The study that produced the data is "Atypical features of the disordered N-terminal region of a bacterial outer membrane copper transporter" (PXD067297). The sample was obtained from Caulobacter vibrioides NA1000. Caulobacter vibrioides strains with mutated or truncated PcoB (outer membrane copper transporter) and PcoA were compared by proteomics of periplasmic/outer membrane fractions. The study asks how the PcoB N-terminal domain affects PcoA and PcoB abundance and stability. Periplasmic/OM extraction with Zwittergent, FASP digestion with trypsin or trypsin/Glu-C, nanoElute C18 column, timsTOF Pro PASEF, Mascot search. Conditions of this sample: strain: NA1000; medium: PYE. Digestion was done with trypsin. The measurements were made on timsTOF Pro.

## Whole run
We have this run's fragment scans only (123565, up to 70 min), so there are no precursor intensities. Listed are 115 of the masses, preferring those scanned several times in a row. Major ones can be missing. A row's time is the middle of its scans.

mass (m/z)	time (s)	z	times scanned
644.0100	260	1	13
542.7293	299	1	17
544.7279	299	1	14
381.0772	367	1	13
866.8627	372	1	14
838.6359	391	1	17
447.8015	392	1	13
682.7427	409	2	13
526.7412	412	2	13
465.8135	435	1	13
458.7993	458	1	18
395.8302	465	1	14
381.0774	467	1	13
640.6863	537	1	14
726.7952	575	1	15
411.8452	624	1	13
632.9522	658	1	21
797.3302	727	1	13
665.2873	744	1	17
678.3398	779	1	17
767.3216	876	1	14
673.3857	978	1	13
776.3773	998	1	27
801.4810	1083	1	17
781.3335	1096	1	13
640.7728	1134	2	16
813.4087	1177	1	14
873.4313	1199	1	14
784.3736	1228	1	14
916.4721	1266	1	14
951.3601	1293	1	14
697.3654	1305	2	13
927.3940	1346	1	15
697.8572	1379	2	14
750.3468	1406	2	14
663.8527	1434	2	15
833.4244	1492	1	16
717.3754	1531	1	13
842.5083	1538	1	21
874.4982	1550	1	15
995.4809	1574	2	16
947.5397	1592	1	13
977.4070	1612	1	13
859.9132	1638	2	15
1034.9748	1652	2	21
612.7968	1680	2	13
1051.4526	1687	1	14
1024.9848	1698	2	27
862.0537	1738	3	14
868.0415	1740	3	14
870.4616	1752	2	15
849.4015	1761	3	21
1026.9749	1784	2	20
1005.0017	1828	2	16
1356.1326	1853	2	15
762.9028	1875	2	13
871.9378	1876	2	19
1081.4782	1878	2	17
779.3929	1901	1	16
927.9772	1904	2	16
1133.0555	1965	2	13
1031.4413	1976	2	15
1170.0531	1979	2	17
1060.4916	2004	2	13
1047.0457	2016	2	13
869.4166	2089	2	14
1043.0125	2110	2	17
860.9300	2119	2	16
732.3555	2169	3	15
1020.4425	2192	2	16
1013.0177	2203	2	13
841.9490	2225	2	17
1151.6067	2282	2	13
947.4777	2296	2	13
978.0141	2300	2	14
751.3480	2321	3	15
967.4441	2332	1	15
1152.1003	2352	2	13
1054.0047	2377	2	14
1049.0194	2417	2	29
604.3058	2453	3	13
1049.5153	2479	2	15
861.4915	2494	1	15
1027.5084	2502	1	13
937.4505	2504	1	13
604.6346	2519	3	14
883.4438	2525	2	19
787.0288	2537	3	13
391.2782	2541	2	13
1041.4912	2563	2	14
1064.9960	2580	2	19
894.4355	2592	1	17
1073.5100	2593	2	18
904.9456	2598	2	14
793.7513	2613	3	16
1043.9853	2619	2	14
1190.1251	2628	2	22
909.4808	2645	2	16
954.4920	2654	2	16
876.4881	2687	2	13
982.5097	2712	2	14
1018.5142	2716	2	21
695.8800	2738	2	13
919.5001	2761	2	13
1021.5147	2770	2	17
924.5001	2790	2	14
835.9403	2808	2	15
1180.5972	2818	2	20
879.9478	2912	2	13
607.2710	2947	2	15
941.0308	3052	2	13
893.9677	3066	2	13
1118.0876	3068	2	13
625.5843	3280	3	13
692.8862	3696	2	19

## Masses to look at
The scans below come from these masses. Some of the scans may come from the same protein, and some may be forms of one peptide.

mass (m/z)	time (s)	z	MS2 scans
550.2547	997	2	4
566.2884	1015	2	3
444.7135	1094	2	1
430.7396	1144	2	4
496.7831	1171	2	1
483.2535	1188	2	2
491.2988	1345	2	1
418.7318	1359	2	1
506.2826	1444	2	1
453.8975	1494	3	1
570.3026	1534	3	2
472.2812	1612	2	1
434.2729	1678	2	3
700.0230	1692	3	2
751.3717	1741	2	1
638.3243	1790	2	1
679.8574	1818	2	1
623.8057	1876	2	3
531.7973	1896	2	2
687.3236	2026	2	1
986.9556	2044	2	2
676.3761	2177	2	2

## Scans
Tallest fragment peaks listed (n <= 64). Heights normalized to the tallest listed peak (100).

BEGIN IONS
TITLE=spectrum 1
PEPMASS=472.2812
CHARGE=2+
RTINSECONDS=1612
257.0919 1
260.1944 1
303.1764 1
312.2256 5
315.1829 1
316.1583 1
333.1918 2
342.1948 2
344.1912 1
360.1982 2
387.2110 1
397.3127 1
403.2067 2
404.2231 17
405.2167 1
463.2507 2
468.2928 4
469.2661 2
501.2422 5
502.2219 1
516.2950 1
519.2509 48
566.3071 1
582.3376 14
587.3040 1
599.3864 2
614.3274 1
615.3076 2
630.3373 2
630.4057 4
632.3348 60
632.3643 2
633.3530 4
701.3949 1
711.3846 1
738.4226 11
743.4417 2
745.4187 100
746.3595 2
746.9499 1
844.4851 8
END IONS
Matches:
* VVLIDTAGR [0.99]
Protein: Signal recognition particle receptor FtsY (ftsY, A0A0H3CEE0)
Assigned peaks: 303.1764: y3; 404.2231: y4; 519.2509: y5; 632.3348: y6; 745.4187: y7; 844.4851: y8; 312.2256: b3; 501.2422: y5-18; 502.2219: y5-17; 614.3274: y6-18; 615.3076: y6-17

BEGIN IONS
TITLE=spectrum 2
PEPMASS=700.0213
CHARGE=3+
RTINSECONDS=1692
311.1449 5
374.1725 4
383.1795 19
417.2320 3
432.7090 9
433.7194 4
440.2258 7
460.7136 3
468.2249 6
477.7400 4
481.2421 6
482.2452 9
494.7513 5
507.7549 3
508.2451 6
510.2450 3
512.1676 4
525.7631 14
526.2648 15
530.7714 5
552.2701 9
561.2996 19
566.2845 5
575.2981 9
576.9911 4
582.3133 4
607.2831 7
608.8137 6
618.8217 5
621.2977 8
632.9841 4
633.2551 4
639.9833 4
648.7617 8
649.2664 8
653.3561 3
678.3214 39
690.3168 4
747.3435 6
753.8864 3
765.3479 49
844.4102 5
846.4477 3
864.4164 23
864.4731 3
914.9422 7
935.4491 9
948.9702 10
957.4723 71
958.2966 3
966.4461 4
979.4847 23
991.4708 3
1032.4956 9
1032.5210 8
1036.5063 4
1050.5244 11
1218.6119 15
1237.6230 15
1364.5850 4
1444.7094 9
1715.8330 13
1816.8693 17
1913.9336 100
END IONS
Matches:
* AIPTGVDHGTITAVSGGRPYE [0.99]
Protein: Poly(A) polymerase/tRNA-nucleotidyltransferase (CCNA_00413, A0A0H3C6S6)
Assigned peaks: 621.2977: y5; 678.3214: y6; 765.3479: y7; 383.1795: y7^2+; 864.4164: y8; 432.7090: y8^2+; 935.4491: y9; 468.2249: y9^2+; 1036.5063: y10; 575.2981: y11^2+; 1444.7094: y14; 1715.8330: y17; 1816.8693: y18; 1913.9336: y19; 957.4723: y19^2+; 582.3133: b12^2+; 747.3435: y7-18; 374.1725: y7-18^2+; 510.2450: y10-17^2+; 566.2845: y11-18^2+; 948.9702: y19-17^2+; 608.8137: b13-18^2+; 607.2831: internal PTGVDH

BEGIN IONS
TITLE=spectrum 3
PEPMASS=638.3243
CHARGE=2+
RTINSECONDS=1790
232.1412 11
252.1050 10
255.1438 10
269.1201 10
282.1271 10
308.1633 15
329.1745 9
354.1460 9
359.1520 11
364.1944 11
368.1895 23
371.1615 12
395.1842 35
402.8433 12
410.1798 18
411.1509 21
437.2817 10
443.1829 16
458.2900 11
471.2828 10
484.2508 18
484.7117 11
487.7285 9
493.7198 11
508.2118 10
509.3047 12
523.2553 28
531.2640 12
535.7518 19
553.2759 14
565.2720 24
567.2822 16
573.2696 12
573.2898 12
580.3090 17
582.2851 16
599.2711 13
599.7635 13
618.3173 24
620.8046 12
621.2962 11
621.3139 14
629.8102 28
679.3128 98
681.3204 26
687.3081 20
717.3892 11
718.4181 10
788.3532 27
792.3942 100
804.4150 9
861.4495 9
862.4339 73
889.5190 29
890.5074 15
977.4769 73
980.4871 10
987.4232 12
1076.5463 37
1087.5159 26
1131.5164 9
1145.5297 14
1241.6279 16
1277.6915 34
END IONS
Matches:
* LGQNALNDAFGR [0.99]
Protein: 2-isopropylmalate synthase (leuA, B8H607)
Assigned peaks: 232.1412: y2; 565.2720: y5; 679.3128: y6; 792.3942: y7; 977.4769: y9; 553.2759: y10^2+; 484.2508: b5; 1087.5159: y10-18; 1145.5297: y11-17; 573.2696: y11-17^2+; 580.3090: b6-17; 629.8102: parent-17^2+

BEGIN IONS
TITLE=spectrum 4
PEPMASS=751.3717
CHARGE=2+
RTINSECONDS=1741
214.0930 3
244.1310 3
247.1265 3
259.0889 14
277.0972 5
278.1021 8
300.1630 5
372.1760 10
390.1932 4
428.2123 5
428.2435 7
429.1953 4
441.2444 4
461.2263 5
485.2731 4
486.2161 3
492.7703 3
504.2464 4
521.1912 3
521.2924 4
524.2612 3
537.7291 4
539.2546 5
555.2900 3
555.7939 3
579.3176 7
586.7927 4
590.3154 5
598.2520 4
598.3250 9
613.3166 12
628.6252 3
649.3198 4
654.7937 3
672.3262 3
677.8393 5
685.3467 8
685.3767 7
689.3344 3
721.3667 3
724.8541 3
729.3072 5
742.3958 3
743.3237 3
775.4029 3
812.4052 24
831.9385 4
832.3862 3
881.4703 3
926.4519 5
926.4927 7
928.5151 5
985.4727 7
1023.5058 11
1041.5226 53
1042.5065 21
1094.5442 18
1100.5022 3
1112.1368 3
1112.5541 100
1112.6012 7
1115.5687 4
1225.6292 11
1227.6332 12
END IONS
Matches:
* KALDQEQLDALEE [0.99]
Protein: Signal recognition particle receptor FtsY (ftsY, A0A0H3CEE0)
Assigned peaks: 390.1932: y3; 461.2263: y4; 689.3344: y6; 428.2435: b4; 685.3467: b6; 926.4927: b8; 1041.5226: b9; 1112.5541: b10; 1225.6292: b11; 613.3166: b11^2+; 677.8393: b12^2+; 259.0889: y2-18; 372.1760: y3-18; 1023.5058: b9-18; 1094.5442: b10-18; 428.2123: internal ALDQ; 429.1953: internal DALE; 486.2161: internal LDQE

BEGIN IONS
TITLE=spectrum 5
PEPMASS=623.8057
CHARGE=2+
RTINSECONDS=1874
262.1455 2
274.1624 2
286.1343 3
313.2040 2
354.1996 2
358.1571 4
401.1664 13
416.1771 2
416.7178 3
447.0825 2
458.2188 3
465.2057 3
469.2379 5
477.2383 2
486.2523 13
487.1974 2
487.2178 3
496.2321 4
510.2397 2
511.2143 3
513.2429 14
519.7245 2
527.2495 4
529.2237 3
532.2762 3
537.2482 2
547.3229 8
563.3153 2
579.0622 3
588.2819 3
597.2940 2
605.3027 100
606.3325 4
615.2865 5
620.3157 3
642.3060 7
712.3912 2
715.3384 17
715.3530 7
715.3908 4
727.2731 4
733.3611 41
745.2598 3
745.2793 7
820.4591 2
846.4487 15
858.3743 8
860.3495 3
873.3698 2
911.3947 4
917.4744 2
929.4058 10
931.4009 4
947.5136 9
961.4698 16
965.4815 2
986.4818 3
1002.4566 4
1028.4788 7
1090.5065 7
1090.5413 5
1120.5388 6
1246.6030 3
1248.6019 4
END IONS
Matches:
* GVEDLQPFDAR [0.99]
Protein: Signal recognition particle receptor FtsY (ftsY, A0A0H3CEE0)
Assigned peaks: 605.3027: y5; 733.3611: y6; 846.4487: y7; 961.4698: y8; 1090.5065: y9; 286.1343: b3; 401.1664: b4; 642.3060: b6; 588.2819: y5-17; 715.3530: y6-18; 537.2482: y9-17^2+; 496.2321: b5-18; 615.2865: parent-17^2+; 1246.6030: parent; 358.1571: internal EDL

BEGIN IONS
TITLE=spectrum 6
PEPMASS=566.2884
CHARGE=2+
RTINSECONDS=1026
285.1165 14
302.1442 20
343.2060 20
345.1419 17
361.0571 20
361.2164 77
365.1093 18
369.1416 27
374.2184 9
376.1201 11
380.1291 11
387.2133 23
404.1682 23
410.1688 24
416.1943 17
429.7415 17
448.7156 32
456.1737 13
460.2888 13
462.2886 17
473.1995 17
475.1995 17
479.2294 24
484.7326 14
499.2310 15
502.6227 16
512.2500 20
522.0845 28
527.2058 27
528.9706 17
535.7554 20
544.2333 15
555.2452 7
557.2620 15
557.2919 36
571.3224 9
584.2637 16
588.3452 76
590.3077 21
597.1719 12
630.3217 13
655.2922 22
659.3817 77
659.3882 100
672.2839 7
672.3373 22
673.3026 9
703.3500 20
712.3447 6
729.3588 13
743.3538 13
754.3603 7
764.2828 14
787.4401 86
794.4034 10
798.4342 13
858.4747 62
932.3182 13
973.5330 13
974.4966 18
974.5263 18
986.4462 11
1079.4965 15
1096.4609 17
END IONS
Matches:
* GTDAQAQVSVR [0.99]
Protein: 2-isopropylmalate synthase (leuA, B8H607)
Assigned peaks: 361.2164: y3; 460.2888: y4; 588.3452: y5; 659.3817: y6; 787.4401: y7; 858.4747: y8; 429.7415: y8^2+; 345.1419: b4; 473.1995: b5; 544.2333: b6; 672.2839: b7; 343.2060: y3-18; 571.3224: y5-17; 456.1737: b5-17; 527.2058: b6-17; 557.2919: parent-18^2+

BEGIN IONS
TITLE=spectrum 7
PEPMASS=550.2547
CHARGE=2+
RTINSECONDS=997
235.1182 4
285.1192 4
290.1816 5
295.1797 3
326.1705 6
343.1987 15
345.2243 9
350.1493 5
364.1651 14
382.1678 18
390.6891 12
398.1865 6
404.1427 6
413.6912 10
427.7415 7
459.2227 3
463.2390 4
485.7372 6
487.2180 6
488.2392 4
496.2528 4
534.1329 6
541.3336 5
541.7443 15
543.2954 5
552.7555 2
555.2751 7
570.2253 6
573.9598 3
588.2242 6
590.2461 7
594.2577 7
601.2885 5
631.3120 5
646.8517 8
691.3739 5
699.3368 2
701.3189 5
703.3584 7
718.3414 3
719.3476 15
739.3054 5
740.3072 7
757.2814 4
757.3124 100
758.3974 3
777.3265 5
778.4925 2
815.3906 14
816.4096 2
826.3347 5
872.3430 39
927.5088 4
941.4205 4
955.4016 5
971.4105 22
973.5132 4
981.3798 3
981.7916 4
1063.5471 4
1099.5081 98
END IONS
Matches:
* KVDPDYPHE [0.99]
Protein: Signal recognition particle receptor FtsY (ftsY, A0A0H3CEE0)
Assigned peaks: 285.1192: y2; 382.1678: y3; 757.3124: y6; 872.3430: y7; 971.4105: y8; 343.1987: b3; 555.2751: b5; 718.3414: b6; 815.3906: b7; 364.1651: y3-18; 739.3054: y6-18; 326.1705: b3-17; 701.3189: b6-17; 541.7443: parent-17^2+; 1099.5081: parent; 235.1182: internal PH

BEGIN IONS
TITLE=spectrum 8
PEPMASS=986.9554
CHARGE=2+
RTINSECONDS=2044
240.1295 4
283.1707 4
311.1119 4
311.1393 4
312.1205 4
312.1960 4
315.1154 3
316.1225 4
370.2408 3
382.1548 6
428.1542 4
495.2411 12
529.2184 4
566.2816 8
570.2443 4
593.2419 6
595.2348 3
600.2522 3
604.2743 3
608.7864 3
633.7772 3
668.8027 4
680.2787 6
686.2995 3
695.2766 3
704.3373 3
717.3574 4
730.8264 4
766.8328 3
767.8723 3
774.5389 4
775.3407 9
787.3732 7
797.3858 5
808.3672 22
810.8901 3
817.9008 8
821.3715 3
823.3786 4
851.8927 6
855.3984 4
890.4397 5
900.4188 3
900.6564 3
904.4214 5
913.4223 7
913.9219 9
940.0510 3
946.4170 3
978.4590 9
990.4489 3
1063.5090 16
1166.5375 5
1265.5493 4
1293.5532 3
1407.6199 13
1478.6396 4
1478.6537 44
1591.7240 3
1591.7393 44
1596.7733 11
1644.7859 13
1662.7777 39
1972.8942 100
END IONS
Matches:
* AGADFMSKPTGSDAAALAYE [0.99]
Protein: Signal recognition particle receptor FtsY (ftsY, A0A0H3CEE0)
Assigned peaks: 382.1548: y3; 495.2411: y4; 566.2816: y5; 823.3786: y8; 593.2419: b6; 680.2787: b7; 808.3672: b8; 1265.5493: b13; 668.8027: b14^2+; 1407.6199: b15; 1478.6537: b16; 1591.7393: b17; 1662.7777: b18; 913.4223: b19^2+; 821.3715: y16-17^2+; 913.9219: y18-18^2+; 730.8264: b16-18^2+; 787.3732: b17-18^2+; 1644.7859: b18-18; 904.4214: b19-18^2+; 1972.8942: parent

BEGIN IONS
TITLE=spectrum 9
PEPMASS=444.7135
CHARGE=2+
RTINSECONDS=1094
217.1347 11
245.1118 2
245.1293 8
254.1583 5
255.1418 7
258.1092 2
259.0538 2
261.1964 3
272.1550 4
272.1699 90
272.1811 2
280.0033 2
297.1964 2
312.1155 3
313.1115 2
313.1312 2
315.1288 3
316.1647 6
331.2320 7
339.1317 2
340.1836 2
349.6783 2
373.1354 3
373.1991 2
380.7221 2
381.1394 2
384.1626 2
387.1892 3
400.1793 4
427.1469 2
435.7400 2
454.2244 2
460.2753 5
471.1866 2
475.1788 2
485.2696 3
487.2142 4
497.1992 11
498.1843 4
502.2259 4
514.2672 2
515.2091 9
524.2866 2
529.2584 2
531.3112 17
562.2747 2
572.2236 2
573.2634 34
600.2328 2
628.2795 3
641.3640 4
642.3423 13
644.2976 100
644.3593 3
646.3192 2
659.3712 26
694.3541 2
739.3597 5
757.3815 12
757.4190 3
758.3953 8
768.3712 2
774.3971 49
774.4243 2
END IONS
Matches:
* MLAADDPR [0.98]
Protein: Poly(A) polymerase/tRNA-nucleotidyltransferase (CCNA_00413, A0A0H3C6S6)
Assigned peaks: 272.1699: y2; 387.1892: y3; 573.2634: y5; 644.2976: y6; 757.3815: y7; 245.1293: b2; 316.1647: b3; 502.2259: b5; 254.1583: y2-18; 255.1418: y2-17; 739.3597: y7-18; 217.1347: a2; 258.1092: internal AAD; 373.1354: internal AADD

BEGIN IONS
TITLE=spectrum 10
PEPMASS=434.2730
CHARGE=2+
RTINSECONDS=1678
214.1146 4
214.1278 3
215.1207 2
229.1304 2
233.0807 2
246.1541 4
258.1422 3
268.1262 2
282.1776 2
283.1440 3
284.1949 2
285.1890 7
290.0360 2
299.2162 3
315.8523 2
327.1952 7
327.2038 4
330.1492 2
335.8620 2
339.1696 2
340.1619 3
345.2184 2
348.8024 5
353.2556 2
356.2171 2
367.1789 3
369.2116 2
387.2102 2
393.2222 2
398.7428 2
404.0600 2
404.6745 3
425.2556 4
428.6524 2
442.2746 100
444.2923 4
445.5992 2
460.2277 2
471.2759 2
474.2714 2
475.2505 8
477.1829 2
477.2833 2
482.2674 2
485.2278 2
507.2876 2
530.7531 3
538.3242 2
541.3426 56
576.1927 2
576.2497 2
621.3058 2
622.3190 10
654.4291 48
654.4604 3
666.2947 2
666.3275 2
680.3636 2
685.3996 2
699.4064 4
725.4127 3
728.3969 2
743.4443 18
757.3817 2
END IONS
Matches:
* GGVLVPVAR [0.99]
Protein: Signal recognition particle receptor FtsY (ftsY, A0A0H3CEE0)
Assigned peaks: 246.1541: y2; 345.2184: y3; 442.2746: y4; 541.3426: y5; 654.4291: y6; 214.1146: b3; 327.2038: b4; 229.1304: y2-17; 425.2556: y4-17

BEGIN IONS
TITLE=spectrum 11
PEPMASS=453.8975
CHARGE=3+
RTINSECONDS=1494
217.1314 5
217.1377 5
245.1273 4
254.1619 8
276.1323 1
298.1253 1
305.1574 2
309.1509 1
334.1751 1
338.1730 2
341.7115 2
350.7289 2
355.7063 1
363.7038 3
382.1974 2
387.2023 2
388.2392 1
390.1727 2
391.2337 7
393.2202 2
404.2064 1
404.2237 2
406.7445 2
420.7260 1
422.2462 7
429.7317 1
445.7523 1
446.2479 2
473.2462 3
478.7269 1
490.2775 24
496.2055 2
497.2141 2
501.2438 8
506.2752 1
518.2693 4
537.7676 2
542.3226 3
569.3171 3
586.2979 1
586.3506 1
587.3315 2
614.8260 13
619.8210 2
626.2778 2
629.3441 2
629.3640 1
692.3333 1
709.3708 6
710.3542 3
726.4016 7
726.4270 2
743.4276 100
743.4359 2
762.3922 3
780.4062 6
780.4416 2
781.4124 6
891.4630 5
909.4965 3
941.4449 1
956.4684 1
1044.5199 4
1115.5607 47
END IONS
Relative to scan 9, the neutral mass is about 471.26 Da heavier. Recurring here: scan 9's b2. Shifted by that mass: scan 9's y2 to 743.4276 (y6 here), y5 to 1044.5199 (y9 here), y6 to 1115.5607 (y10 here).
Matches:
* MLAADDPRPAFR [0.99]
Protein: Poly(A) polymerase/tRNA-nucleotidyltransferase (CCNA_00413, A0A0H3C6S6)
Assigned peaks: 393.2202: y3; 490.2775: y4; 743.4276: y6; 429.7317: y7^2+; 1044.5199: y9; 1115.5607: y10; 614.8260: y11^2+; 245.1273: b2; 387.2023: b4; 305.1574: y2-17; 473.2462: y4-17; 629.3441: y5-17; 726.4016: y6-17; 363.7038: y6-17^2+; 420.7260: y7-18^2+; 956.4684: y8-17; 478.7269: y8-17^2+; 217.1377: a2; 254.1619: internal PR; 569.3171: internal PRPAF

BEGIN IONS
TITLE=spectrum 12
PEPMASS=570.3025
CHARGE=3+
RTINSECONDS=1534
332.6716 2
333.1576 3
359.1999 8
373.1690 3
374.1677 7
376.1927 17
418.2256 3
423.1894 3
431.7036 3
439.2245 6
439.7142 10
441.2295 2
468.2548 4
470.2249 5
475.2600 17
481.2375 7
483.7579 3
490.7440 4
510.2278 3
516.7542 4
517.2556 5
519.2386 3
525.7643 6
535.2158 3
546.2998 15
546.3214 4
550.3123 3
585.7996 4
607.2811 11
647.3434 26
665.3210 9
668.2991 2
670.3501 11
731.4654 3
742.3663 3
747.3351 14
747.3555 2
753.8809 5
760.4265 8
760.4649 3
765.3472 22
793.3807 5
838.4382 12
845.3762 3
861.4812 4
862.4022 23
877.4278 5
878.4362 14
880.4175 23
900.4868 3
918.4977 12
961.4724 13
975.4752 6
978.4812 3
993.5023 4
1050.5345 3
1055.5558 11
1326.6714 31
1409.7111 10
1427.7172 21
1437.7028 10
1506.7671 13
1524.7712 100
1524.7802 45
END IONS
Compared with scan 2, the neutral mass is about 389.16 Da lighter. Shifted by that mass: that scan's y7 to 376.1927 (y4 here), y8 to 475.2600 (y5 here), y9 to 546.2998 (y6 here), y10 to 647.3434 (y7 here), y14 to 1055.5558 (y11 here).
Matches:
* AIPTGVDHGTITAVSGGR [0.99]
Protein: Poly(A) polymerase/tRNA-nucleotidyltransferase (CCNA_00413, A0A0H3C6S6)
Assigned peaks: 376.1927: y4; 475.2600: y5; 546.2998: y6; 647.3434: y7; 760.4265: y8; 861.4812: y9; 918.4977: y10; 1055.5558: y11; 585.7996: y12^2+; 1326.6714: y14; 1427.7172: y15; 1524.7802: y16; 900.4868: y10-18; 1409.7111: y15-18; 1506.7671: y16-18; 753.8809: y16-18^2+; 373.1690: internal TGVD; 470.2249: internal PTGVD; 607.2811: internal PTGVDH

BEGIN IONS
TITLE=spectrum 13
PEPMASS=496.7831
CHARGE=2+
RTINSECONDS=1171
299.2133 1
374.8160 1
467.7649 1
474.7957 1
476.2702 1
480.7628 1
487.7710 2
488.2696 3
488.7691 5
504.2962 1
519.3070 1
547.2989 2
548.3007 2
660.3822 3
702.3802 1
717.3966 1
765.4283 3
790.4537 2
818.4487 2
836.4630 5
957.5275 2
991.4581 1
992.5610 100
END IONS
Matches:
* RAVYGLGTR [0.99]
Protein: Poly(A) polymerase/tRNA-nucleotidyltransferase (CCNA_00413, A0A0H3C6S6)
Assigned peaks: 765.4283: y7; 836.4630: y8; 547.2989: b5; 660.3822: b6; 717.3966: b7; 818.4487: b8; 519.3070: a5; 790.4537: a8; 488.2696: parent-17^2+; 992.5610: parent

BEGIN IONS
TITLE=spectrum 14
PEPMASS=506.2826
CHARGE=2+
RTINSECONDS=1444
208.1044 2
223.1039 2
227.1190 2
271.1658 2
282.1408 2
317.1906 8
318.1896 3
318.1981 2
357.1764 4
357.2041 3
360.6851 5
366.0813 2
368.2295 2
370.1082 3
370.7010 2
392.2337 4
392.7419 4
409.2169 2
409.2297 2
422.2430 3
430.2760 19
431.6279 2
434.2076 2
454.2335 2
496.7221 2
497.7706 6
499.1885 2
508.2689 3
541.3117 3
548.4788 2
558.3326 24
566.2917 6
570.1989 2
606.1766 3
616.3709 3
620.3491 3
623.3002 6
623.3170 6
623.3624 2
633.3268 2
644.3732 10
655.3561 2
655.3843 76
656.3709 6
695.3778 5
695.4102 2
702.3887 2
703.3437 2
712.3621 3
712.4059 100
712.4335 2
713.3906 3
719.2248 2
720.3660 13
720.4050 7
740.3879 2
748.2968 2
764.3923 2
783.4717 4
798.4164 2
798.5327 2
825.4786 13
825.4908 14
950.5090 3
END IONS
Matches:
* ADLGPQIAAR [0.99]
Protein: Signal recognition particle receptor FtsY (ftsY, A0A0H3CEE0)
Assigned peaks: 317.1906: y3; 430.2760: y4; 558.3326: y5; 655.3843: y6; 712.4059: y7; 825.4908: y8; 357.1764: b4; 454.2335: b5; 695.3778: b7; 541.3117: y5-17; 282.1408: b3-18; 497.7706: parent-17^2+

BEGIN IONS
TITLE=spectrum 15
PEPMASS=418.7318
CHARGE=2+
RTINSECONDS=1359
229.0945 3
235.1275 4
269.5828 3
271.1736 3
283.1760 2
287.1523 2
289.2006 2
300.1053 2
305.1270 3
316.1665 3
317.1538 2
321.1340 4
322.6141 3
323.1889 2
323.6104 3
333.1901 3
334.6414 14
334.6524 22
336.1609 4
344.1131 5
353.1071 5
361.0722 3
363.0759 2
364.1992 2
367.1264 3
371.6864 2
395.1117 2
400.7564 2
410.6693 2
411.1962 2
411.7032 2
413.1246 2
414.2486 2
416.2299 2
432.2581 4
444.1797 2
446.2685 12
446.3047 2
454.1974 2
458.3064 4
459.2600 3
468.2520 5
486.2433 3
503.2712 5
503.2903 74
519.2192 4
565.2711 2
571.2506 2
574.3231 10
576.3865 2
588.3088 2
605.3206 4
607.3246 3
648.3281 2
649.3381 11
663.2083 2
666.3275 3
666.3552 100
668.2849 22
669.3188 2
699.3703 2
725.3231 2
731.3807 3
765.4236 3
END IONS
Matches:
* AVYGLGTR [0.98]
Protein: Poly(A) polymerase/tRNA-nucleotidyltransferase (CCNA_00413, A0A0H3C6S6)
Assigned peaks: 333.1901: y3; 446.2685: y4; 503.2903: y5; 666.3552: y6; 765.4236: y7; 649.3381: y6-17; 316.1665: b3-18

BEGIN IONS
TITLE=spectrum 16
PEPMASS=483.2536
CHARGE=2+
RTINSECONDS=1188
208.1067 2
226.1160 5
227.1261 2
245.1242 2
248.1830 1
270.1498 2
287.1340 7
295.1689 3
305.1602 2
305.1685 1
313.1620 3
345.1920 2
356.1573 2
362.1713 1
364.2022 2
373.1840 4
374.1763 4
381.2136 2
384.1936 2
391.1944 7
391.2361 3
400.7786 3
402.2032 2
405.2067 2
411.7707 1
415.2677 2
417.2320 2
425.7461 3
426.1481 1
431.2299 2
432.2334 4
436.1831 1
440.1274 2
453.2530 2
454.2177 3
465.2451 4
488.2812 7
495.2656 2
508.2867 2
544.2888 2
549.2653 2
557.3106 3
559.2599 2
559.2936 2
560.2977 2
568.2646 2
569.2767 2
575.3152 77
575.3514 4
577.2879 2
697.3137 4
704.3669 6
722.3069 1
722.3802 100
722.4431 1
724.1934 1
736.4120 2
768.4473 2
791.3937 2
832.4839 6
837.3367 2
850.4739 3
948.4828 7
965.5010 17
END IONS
Matches:
* DKFSAIER [0.99]
Protein: Poly(A) polymerase/tRNA-nucleotidyltransferase (CCNA_00413, A0A0H3C6S6)
Assigned peaks: 488.2812: y4; 575.3152: y5; 722.3802: y6; 850.4739: y7; 425.7461: y7^2+; 391.1944: b3; 549.2653: b5; 791.3937: b7; 287.1340: y2-17; 557.3106: y5-18; 704.3669: y6-18; 417.2320: y7-17^2+; 226.1160: b2-18; 373.1840: b3-18; 374.1763: b3-17; 965.5010: parent

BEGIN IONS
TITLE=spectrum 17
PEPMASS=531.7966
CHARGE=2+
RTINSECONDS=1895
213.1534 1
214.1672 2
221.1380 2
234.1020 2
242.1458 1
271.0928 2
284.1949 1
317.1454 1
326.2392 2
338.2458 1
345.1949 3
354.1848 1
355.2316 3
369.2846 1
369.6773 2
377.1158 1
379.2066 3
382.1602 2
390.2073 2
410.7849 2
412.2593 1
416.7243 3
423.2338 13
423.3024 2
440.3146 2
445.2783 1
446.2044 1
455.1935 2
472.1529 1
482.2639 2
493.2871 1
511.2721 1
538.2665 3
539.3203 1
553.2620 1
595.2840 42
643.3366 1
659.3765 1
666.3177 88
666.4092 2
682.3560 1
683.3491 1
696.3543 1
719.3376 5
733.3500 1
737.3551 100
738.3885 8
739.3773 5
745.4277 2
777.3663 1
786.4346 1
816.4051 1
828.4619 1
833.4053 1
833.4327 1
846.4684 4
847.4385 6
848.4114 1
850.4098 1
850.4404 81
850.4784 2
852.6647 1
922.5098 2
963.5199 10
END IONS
Matches:
* VLIAAGDTFR [0.99]
Protein: Signal recognition particle receptor FtsY (ftsY, A0A0H3CEE0)
Assigned peaks: 423.2338: y3; 538.2665: y4; 595.2840: y5; 666.3177: y6; 737.3551: y7; 850.4404: y8; 963.5199: y9; 482.2639: y9^2+; 326.2392: b3; 719.3376: y7-18; 833.4053: y8-17

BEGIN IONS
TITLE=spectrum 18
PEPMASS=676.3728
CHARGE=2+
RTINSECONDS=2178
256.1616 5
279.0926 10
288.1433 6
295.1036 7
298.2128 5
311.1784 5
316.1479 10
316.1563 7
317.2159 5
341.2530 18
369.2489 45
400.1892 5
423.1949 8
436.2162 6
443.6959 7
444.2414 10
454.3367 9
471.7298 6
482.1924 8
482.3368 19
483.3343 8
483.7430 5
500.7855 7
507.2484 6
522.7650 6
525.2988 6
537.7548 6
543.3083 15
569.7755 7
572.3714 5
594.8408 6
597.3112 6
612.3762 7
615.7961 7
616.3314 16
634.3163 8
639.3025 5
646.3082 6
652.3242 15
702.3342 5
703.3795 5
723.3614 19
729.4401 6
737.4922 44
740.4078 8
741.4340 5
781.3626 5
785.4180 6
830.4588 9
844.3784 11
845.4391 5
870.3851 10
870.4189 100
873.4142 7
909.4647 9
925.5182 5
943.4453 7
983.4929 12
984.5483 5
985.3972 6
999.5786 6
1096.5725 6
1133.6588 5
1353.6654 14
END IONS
Matches:
* LAALIPDDPKVAE [0.75]
Protein: Poly(A) polymerase/tRNA-nucleotidyltransferase (CCNA_00413, A0A0H3C6S6), if the peptide is right
Assigned peaks: 543.3083: y5; 870.4189: y8; 983.4929: y9; 1096.5725: y10; 256.1616: b3; 369.2489: b4; 482.3368: b5; 1133.6588: b11; 525.2988: y5-18; 483.7430: y9-17^2+; 341.2530: a4; 454.3367: a5; 298.2128: internal ALI; 652.3242: internal PDDPKV

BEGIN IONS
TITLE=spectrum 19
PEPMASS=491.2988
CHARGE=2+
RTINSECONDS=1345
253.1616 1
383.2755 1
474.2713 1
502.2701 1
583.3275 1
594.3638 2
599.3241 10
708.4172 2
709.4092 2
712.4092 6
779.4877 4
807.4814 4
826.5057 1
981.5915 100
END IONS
Matches:
* LRLPNNVR [0.99]
Protein: Poly(A) polymerase/tRNA-nucleotidyltransferase (CCNA_00413, A0A0H3C6S6)
Assigned peaks: 502.2701: y4; 599.3241: y5; 712.4092: y6; 383.2755: b3; 594.3638: b5; 708.4172: b6; 807.4814: b7; 253.1616: b2-17; 779.4877: a7; 981.5915: parent

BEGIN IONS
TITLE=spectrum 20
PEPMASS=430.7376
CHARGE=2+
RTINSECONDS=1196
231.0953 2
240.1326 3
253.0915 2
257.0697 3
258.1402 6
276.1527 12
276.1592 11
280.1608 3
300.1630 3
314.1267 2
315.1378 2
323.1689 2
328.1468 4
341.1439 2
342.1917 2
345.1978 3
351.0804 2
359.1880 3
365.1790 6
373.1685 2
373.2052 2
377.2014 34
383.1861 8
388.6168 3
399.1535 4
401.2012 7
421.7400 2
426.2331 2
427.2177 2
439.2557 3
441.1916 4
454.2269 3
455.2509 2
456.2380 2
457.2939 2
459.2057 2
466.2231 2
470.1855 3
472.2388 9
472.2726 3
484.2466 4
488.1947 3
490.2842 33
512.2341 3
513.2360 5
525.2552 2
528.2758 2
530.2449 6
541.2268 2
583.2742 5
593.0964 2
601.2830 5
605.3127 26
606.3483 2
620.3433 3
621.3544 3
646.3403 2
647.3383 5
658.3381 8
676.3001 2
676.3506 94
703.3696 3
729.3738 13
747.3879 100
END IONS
Matches:
* IAADLTEK [0.99]
Protein: Signal recognition particle receptor FtsY (ftsY, A0A0H3CEE0)
Assigned peaks: 276.1527: y2; 377.2014: y3; 490.2842: y4; 605.3127: y5; 676.3506: y6; 747.3879: y7; 258.1402: y2-18; 359.1880: y3-18; 472.2726: y4-18; 658.3381: y6-18; 729.3738: y7-18; 421.7400: parent-18^2+; 231.0953: internal TE; 401.2012: internal ADLT; 459.2057: internal DLTE

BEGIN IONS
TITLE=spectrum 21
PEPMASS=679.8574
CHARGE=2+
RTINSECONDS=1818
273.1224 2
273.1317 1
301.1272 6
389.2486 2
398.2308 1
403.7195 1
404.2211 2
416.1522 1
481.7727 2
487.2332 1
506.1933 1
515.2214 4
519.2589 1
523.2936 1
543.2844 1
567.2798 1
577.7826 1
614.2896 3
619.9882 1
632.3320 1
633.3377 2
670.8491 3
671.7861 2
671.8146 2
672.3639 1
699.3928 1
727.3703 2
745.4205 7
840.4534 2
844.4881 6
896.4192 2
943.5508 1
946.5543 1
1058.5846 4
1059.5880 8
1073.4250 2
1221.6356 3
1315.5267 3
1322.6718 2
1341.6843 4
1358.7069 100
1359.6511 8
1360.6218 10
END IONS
Relative to scan 1, this peptide measures about 415.15 Da heavier. The peaks in common include scan 1's y4, y5, y6, y7 and y8. Moved by the same mass: scan 1's b3 to 727.3703 (b6 here).
Matches:
* HYDVVLIDTAGR [0.99]
Protein: Signal recognition particle receptor FtsY (ftsY, A0A0H3CEE0)
Assigned peaks: 404.2211: y4; 519.2589: y5; 632.3320: y6; 745.4205: y7; 844.4881: y8; 943.5508: y9; 1058.5846: y10; 1221.6356: y11; 301.1272: b2; 416.1522: b3; 515.2214: b4; 614.2896: b5; 727.3703: b6; 840.4534: b7; 273.1317: a2; 670.8491: parent-18^2+

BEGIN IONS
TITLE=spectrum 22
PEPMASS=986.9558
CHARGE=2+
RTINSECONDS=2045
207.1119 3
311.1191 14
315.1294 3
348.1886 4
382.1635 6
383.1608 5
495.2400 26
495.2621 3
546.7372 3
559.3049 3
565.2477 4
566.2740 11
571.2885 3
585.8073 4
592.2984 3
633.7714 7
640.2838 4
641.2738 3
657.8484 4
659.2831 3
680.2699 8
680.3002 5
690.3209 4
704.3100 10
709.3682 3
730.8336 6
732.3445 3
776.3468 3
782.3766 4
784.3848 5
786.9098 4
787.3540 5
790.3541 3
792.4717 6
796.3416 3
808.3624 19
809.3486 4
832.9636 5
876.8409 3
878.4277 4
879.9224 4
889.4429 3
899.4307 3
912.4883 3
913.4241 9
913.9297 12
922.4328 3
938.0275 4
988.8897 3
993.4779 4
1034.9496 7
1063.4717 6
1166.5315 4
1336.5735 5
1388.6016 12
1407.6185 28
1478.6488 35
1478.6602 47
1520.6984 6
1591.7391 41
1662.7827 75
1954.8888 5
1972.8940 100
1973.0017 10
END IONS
The same precursor as scan 8 and at about the same time. Recurring here: that scan's b15, b16, b17, b18, b19^2+, y3, y4 and y5.
Matches:
* AGADFMSKPTGSDAAALAYE [0.99]
Protein: Signal recognition particle receptor FtsY (ftsY, A0A0H3CEE0)
Assigned peaks: 311.1191: y2; 382.1635: y3; 495.2400: y4; 566.2740: y5; 315.1294: b4; 680.2699: b7; 808.3624: b8; 1063.4717: b11; 1336.5735: b14; 1407.6185: b15; 704.3100: b15^2+; 1478.6602: b16; 1591.7391: b17; 1662.7827: b18; 913.4241: b19^2+; 913.9297: y18-18^2+; 790.3541: b8-18; 730.8336: b16-18^2+; 787.3540: b17-18^2+; 1972.8940: parent; 348.1886: internal LAY

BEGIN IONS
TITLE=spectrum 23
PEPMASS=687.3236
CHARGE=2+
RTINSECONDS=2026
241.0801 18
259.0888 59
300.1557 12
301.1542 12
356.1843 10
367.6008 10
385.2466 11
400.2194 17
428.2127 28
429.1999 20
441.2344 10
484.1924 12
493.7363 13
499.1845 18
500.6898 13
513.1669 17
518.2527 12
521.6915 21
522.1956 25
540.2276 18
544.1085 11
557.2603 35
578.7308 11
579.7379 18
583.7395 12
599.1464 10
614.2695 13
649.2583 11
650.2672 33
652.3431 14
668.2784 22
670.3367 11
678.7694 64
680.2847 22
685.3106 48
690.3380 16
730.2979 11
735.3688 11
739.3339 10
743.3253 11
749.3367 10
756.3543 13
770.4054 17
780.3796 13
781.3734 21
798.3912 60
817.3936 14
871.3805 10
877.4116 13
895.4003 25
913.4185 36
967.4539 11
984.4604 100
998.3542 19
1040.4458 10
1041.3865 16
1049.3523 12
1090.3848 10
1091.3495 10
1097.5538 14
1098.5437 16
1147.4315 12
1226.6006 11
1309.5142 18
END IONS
Relative to scan 4, the neutral mass is about 128.10 Da lighter. Shifted by that mass: scan 4's b4 to 300.1557 (b3 here), b6 to 557.2603 (b5 here), b8 to 798.3912 (b7 here), b9 to 913.4185 (b8 here), b10 to 984.4604 (b9 here).
Matches:
* ALDQEQLDALEE [0.99]
Protein: Signal recognition particle receptor FtsY (ftsY, A0A0H3CEE0)
Assigned peaks: 817.3936: y7; 300.1557: b3; 428.2127: b4; 557.2603: b5; 685.3106: b6; 798.3912: b7; 913.4185: b8; 984.4604: b9; 1097.5538: b10; 1226.6006: b11; 259.0888: y2-18; 540.2276: b5-17; 668.2784: b6-17; 780.3796: b7-18; 781.3734: b7-17; 895.4003: b8-18; 967.4539: b9-17; 400.2194: a4; 770.4054: a7; 429.1999: internal DALE

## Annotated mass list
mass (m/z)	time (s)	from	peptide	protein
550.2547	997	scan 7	KVDPDYPHE	ftsY
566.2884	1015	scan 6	GTDAQAQVSVR	leuA
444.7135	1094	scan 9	MLAADDPR	Poly(A) polymerase/tRNA-nucleotidyltransferase (A0A0H3C6S6)
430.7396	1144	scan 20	IAADLTEK	ftsY
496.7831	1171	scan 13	RAVYGLGTR	Poly(A) polymerase/tRNA-nucleotidyltransferase (A0A0H3C6S6)
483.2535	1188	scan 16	DKFSAIER	Poly(A) polymerase/tRNA-nucleotidyltransferase (A0A0H3C6S6)
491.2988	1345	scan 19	LRLPNNVR	Poly(A) polymerase/tRNA-nucleotidyltransferase (A0A0H3C6S6)
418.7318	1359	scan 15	AVYGLGTR	Poly(A) polymerase/tRNA-nucleotidyltransferase (A0A0H3C6S6)
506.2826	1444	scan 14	ADLGPQIAAR	ftsY
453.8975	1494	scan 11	MLAADDPRPAFR	Poly(A) polymerase/tRNA-nucleotidyltransferase (A0A0H3C6S6)
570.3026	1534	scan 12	AIPTGVDHGTITAVSGGR	Poly(A) polymerase/tRNA-nucleotidyltransferase (A0A0H3C6S6)
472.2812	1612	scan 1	VVLIDTAGR	ftsY
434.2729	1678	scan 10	GGVLVPVAR	ftsY
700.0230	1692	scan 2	AIPTGVDHGTITAVSGGRPYE	Poly(A) polymerase/tRNA-nucleotidyltransferase (A0A0H3C6S6)
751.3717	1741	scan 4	KALDQEQLDALEE	ftsY
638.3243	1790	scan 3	LGQNALNDAFGR	leuA
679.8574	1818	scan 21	HYDVVLIDTAGR	ftsY
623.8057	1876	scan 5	GVEDLQPFDAR	ftsY
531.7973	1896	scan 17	VLIAAGDTFR	ftsY
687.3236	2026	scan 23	ALDQEQLDALEE	ftsY
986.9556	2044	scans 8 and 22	AGADFMSKPTGSDAAALAYE	ftsY
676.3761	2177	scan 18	LAALIPDDPKVAE (uncertain)	Poly(A) polymerase/tRNA-nucleotidyltransferase (A0A0H3C6S6), if the peptide is right

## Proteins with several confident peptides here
- Scans 1, 4, 5, 7, 8, 10, 14, 17, 20, 21, 22 and 23: 11 peptides of Signal recognition particle receptor FtsY (ftsY, A0A0H3CEE0). These scans cover residues 37-49, 54-63, 129-136, 140-149, 163-182, 191-202, 222-230, 270-278 and 292-302 of its 313 residues.
- Scans 2, 9, 11, 12, 13, 15, 16 and 19: 8 peptides of Poly(A) polymerase/tRNA-nucleotidyltransferase (CCNA_00413, A0A0H3C6S6). These scans cover residues 74-94, 217-228, 287-294, 318-326 and 400-407 of its 417 residues. Scan 18 may belong here too.
- Scans 3 and 6: 2 peptides of 2-isopropylmalate synthase (leuA, B8H607). These scans cover residues 358-369 and 465-475 of its 524 residues.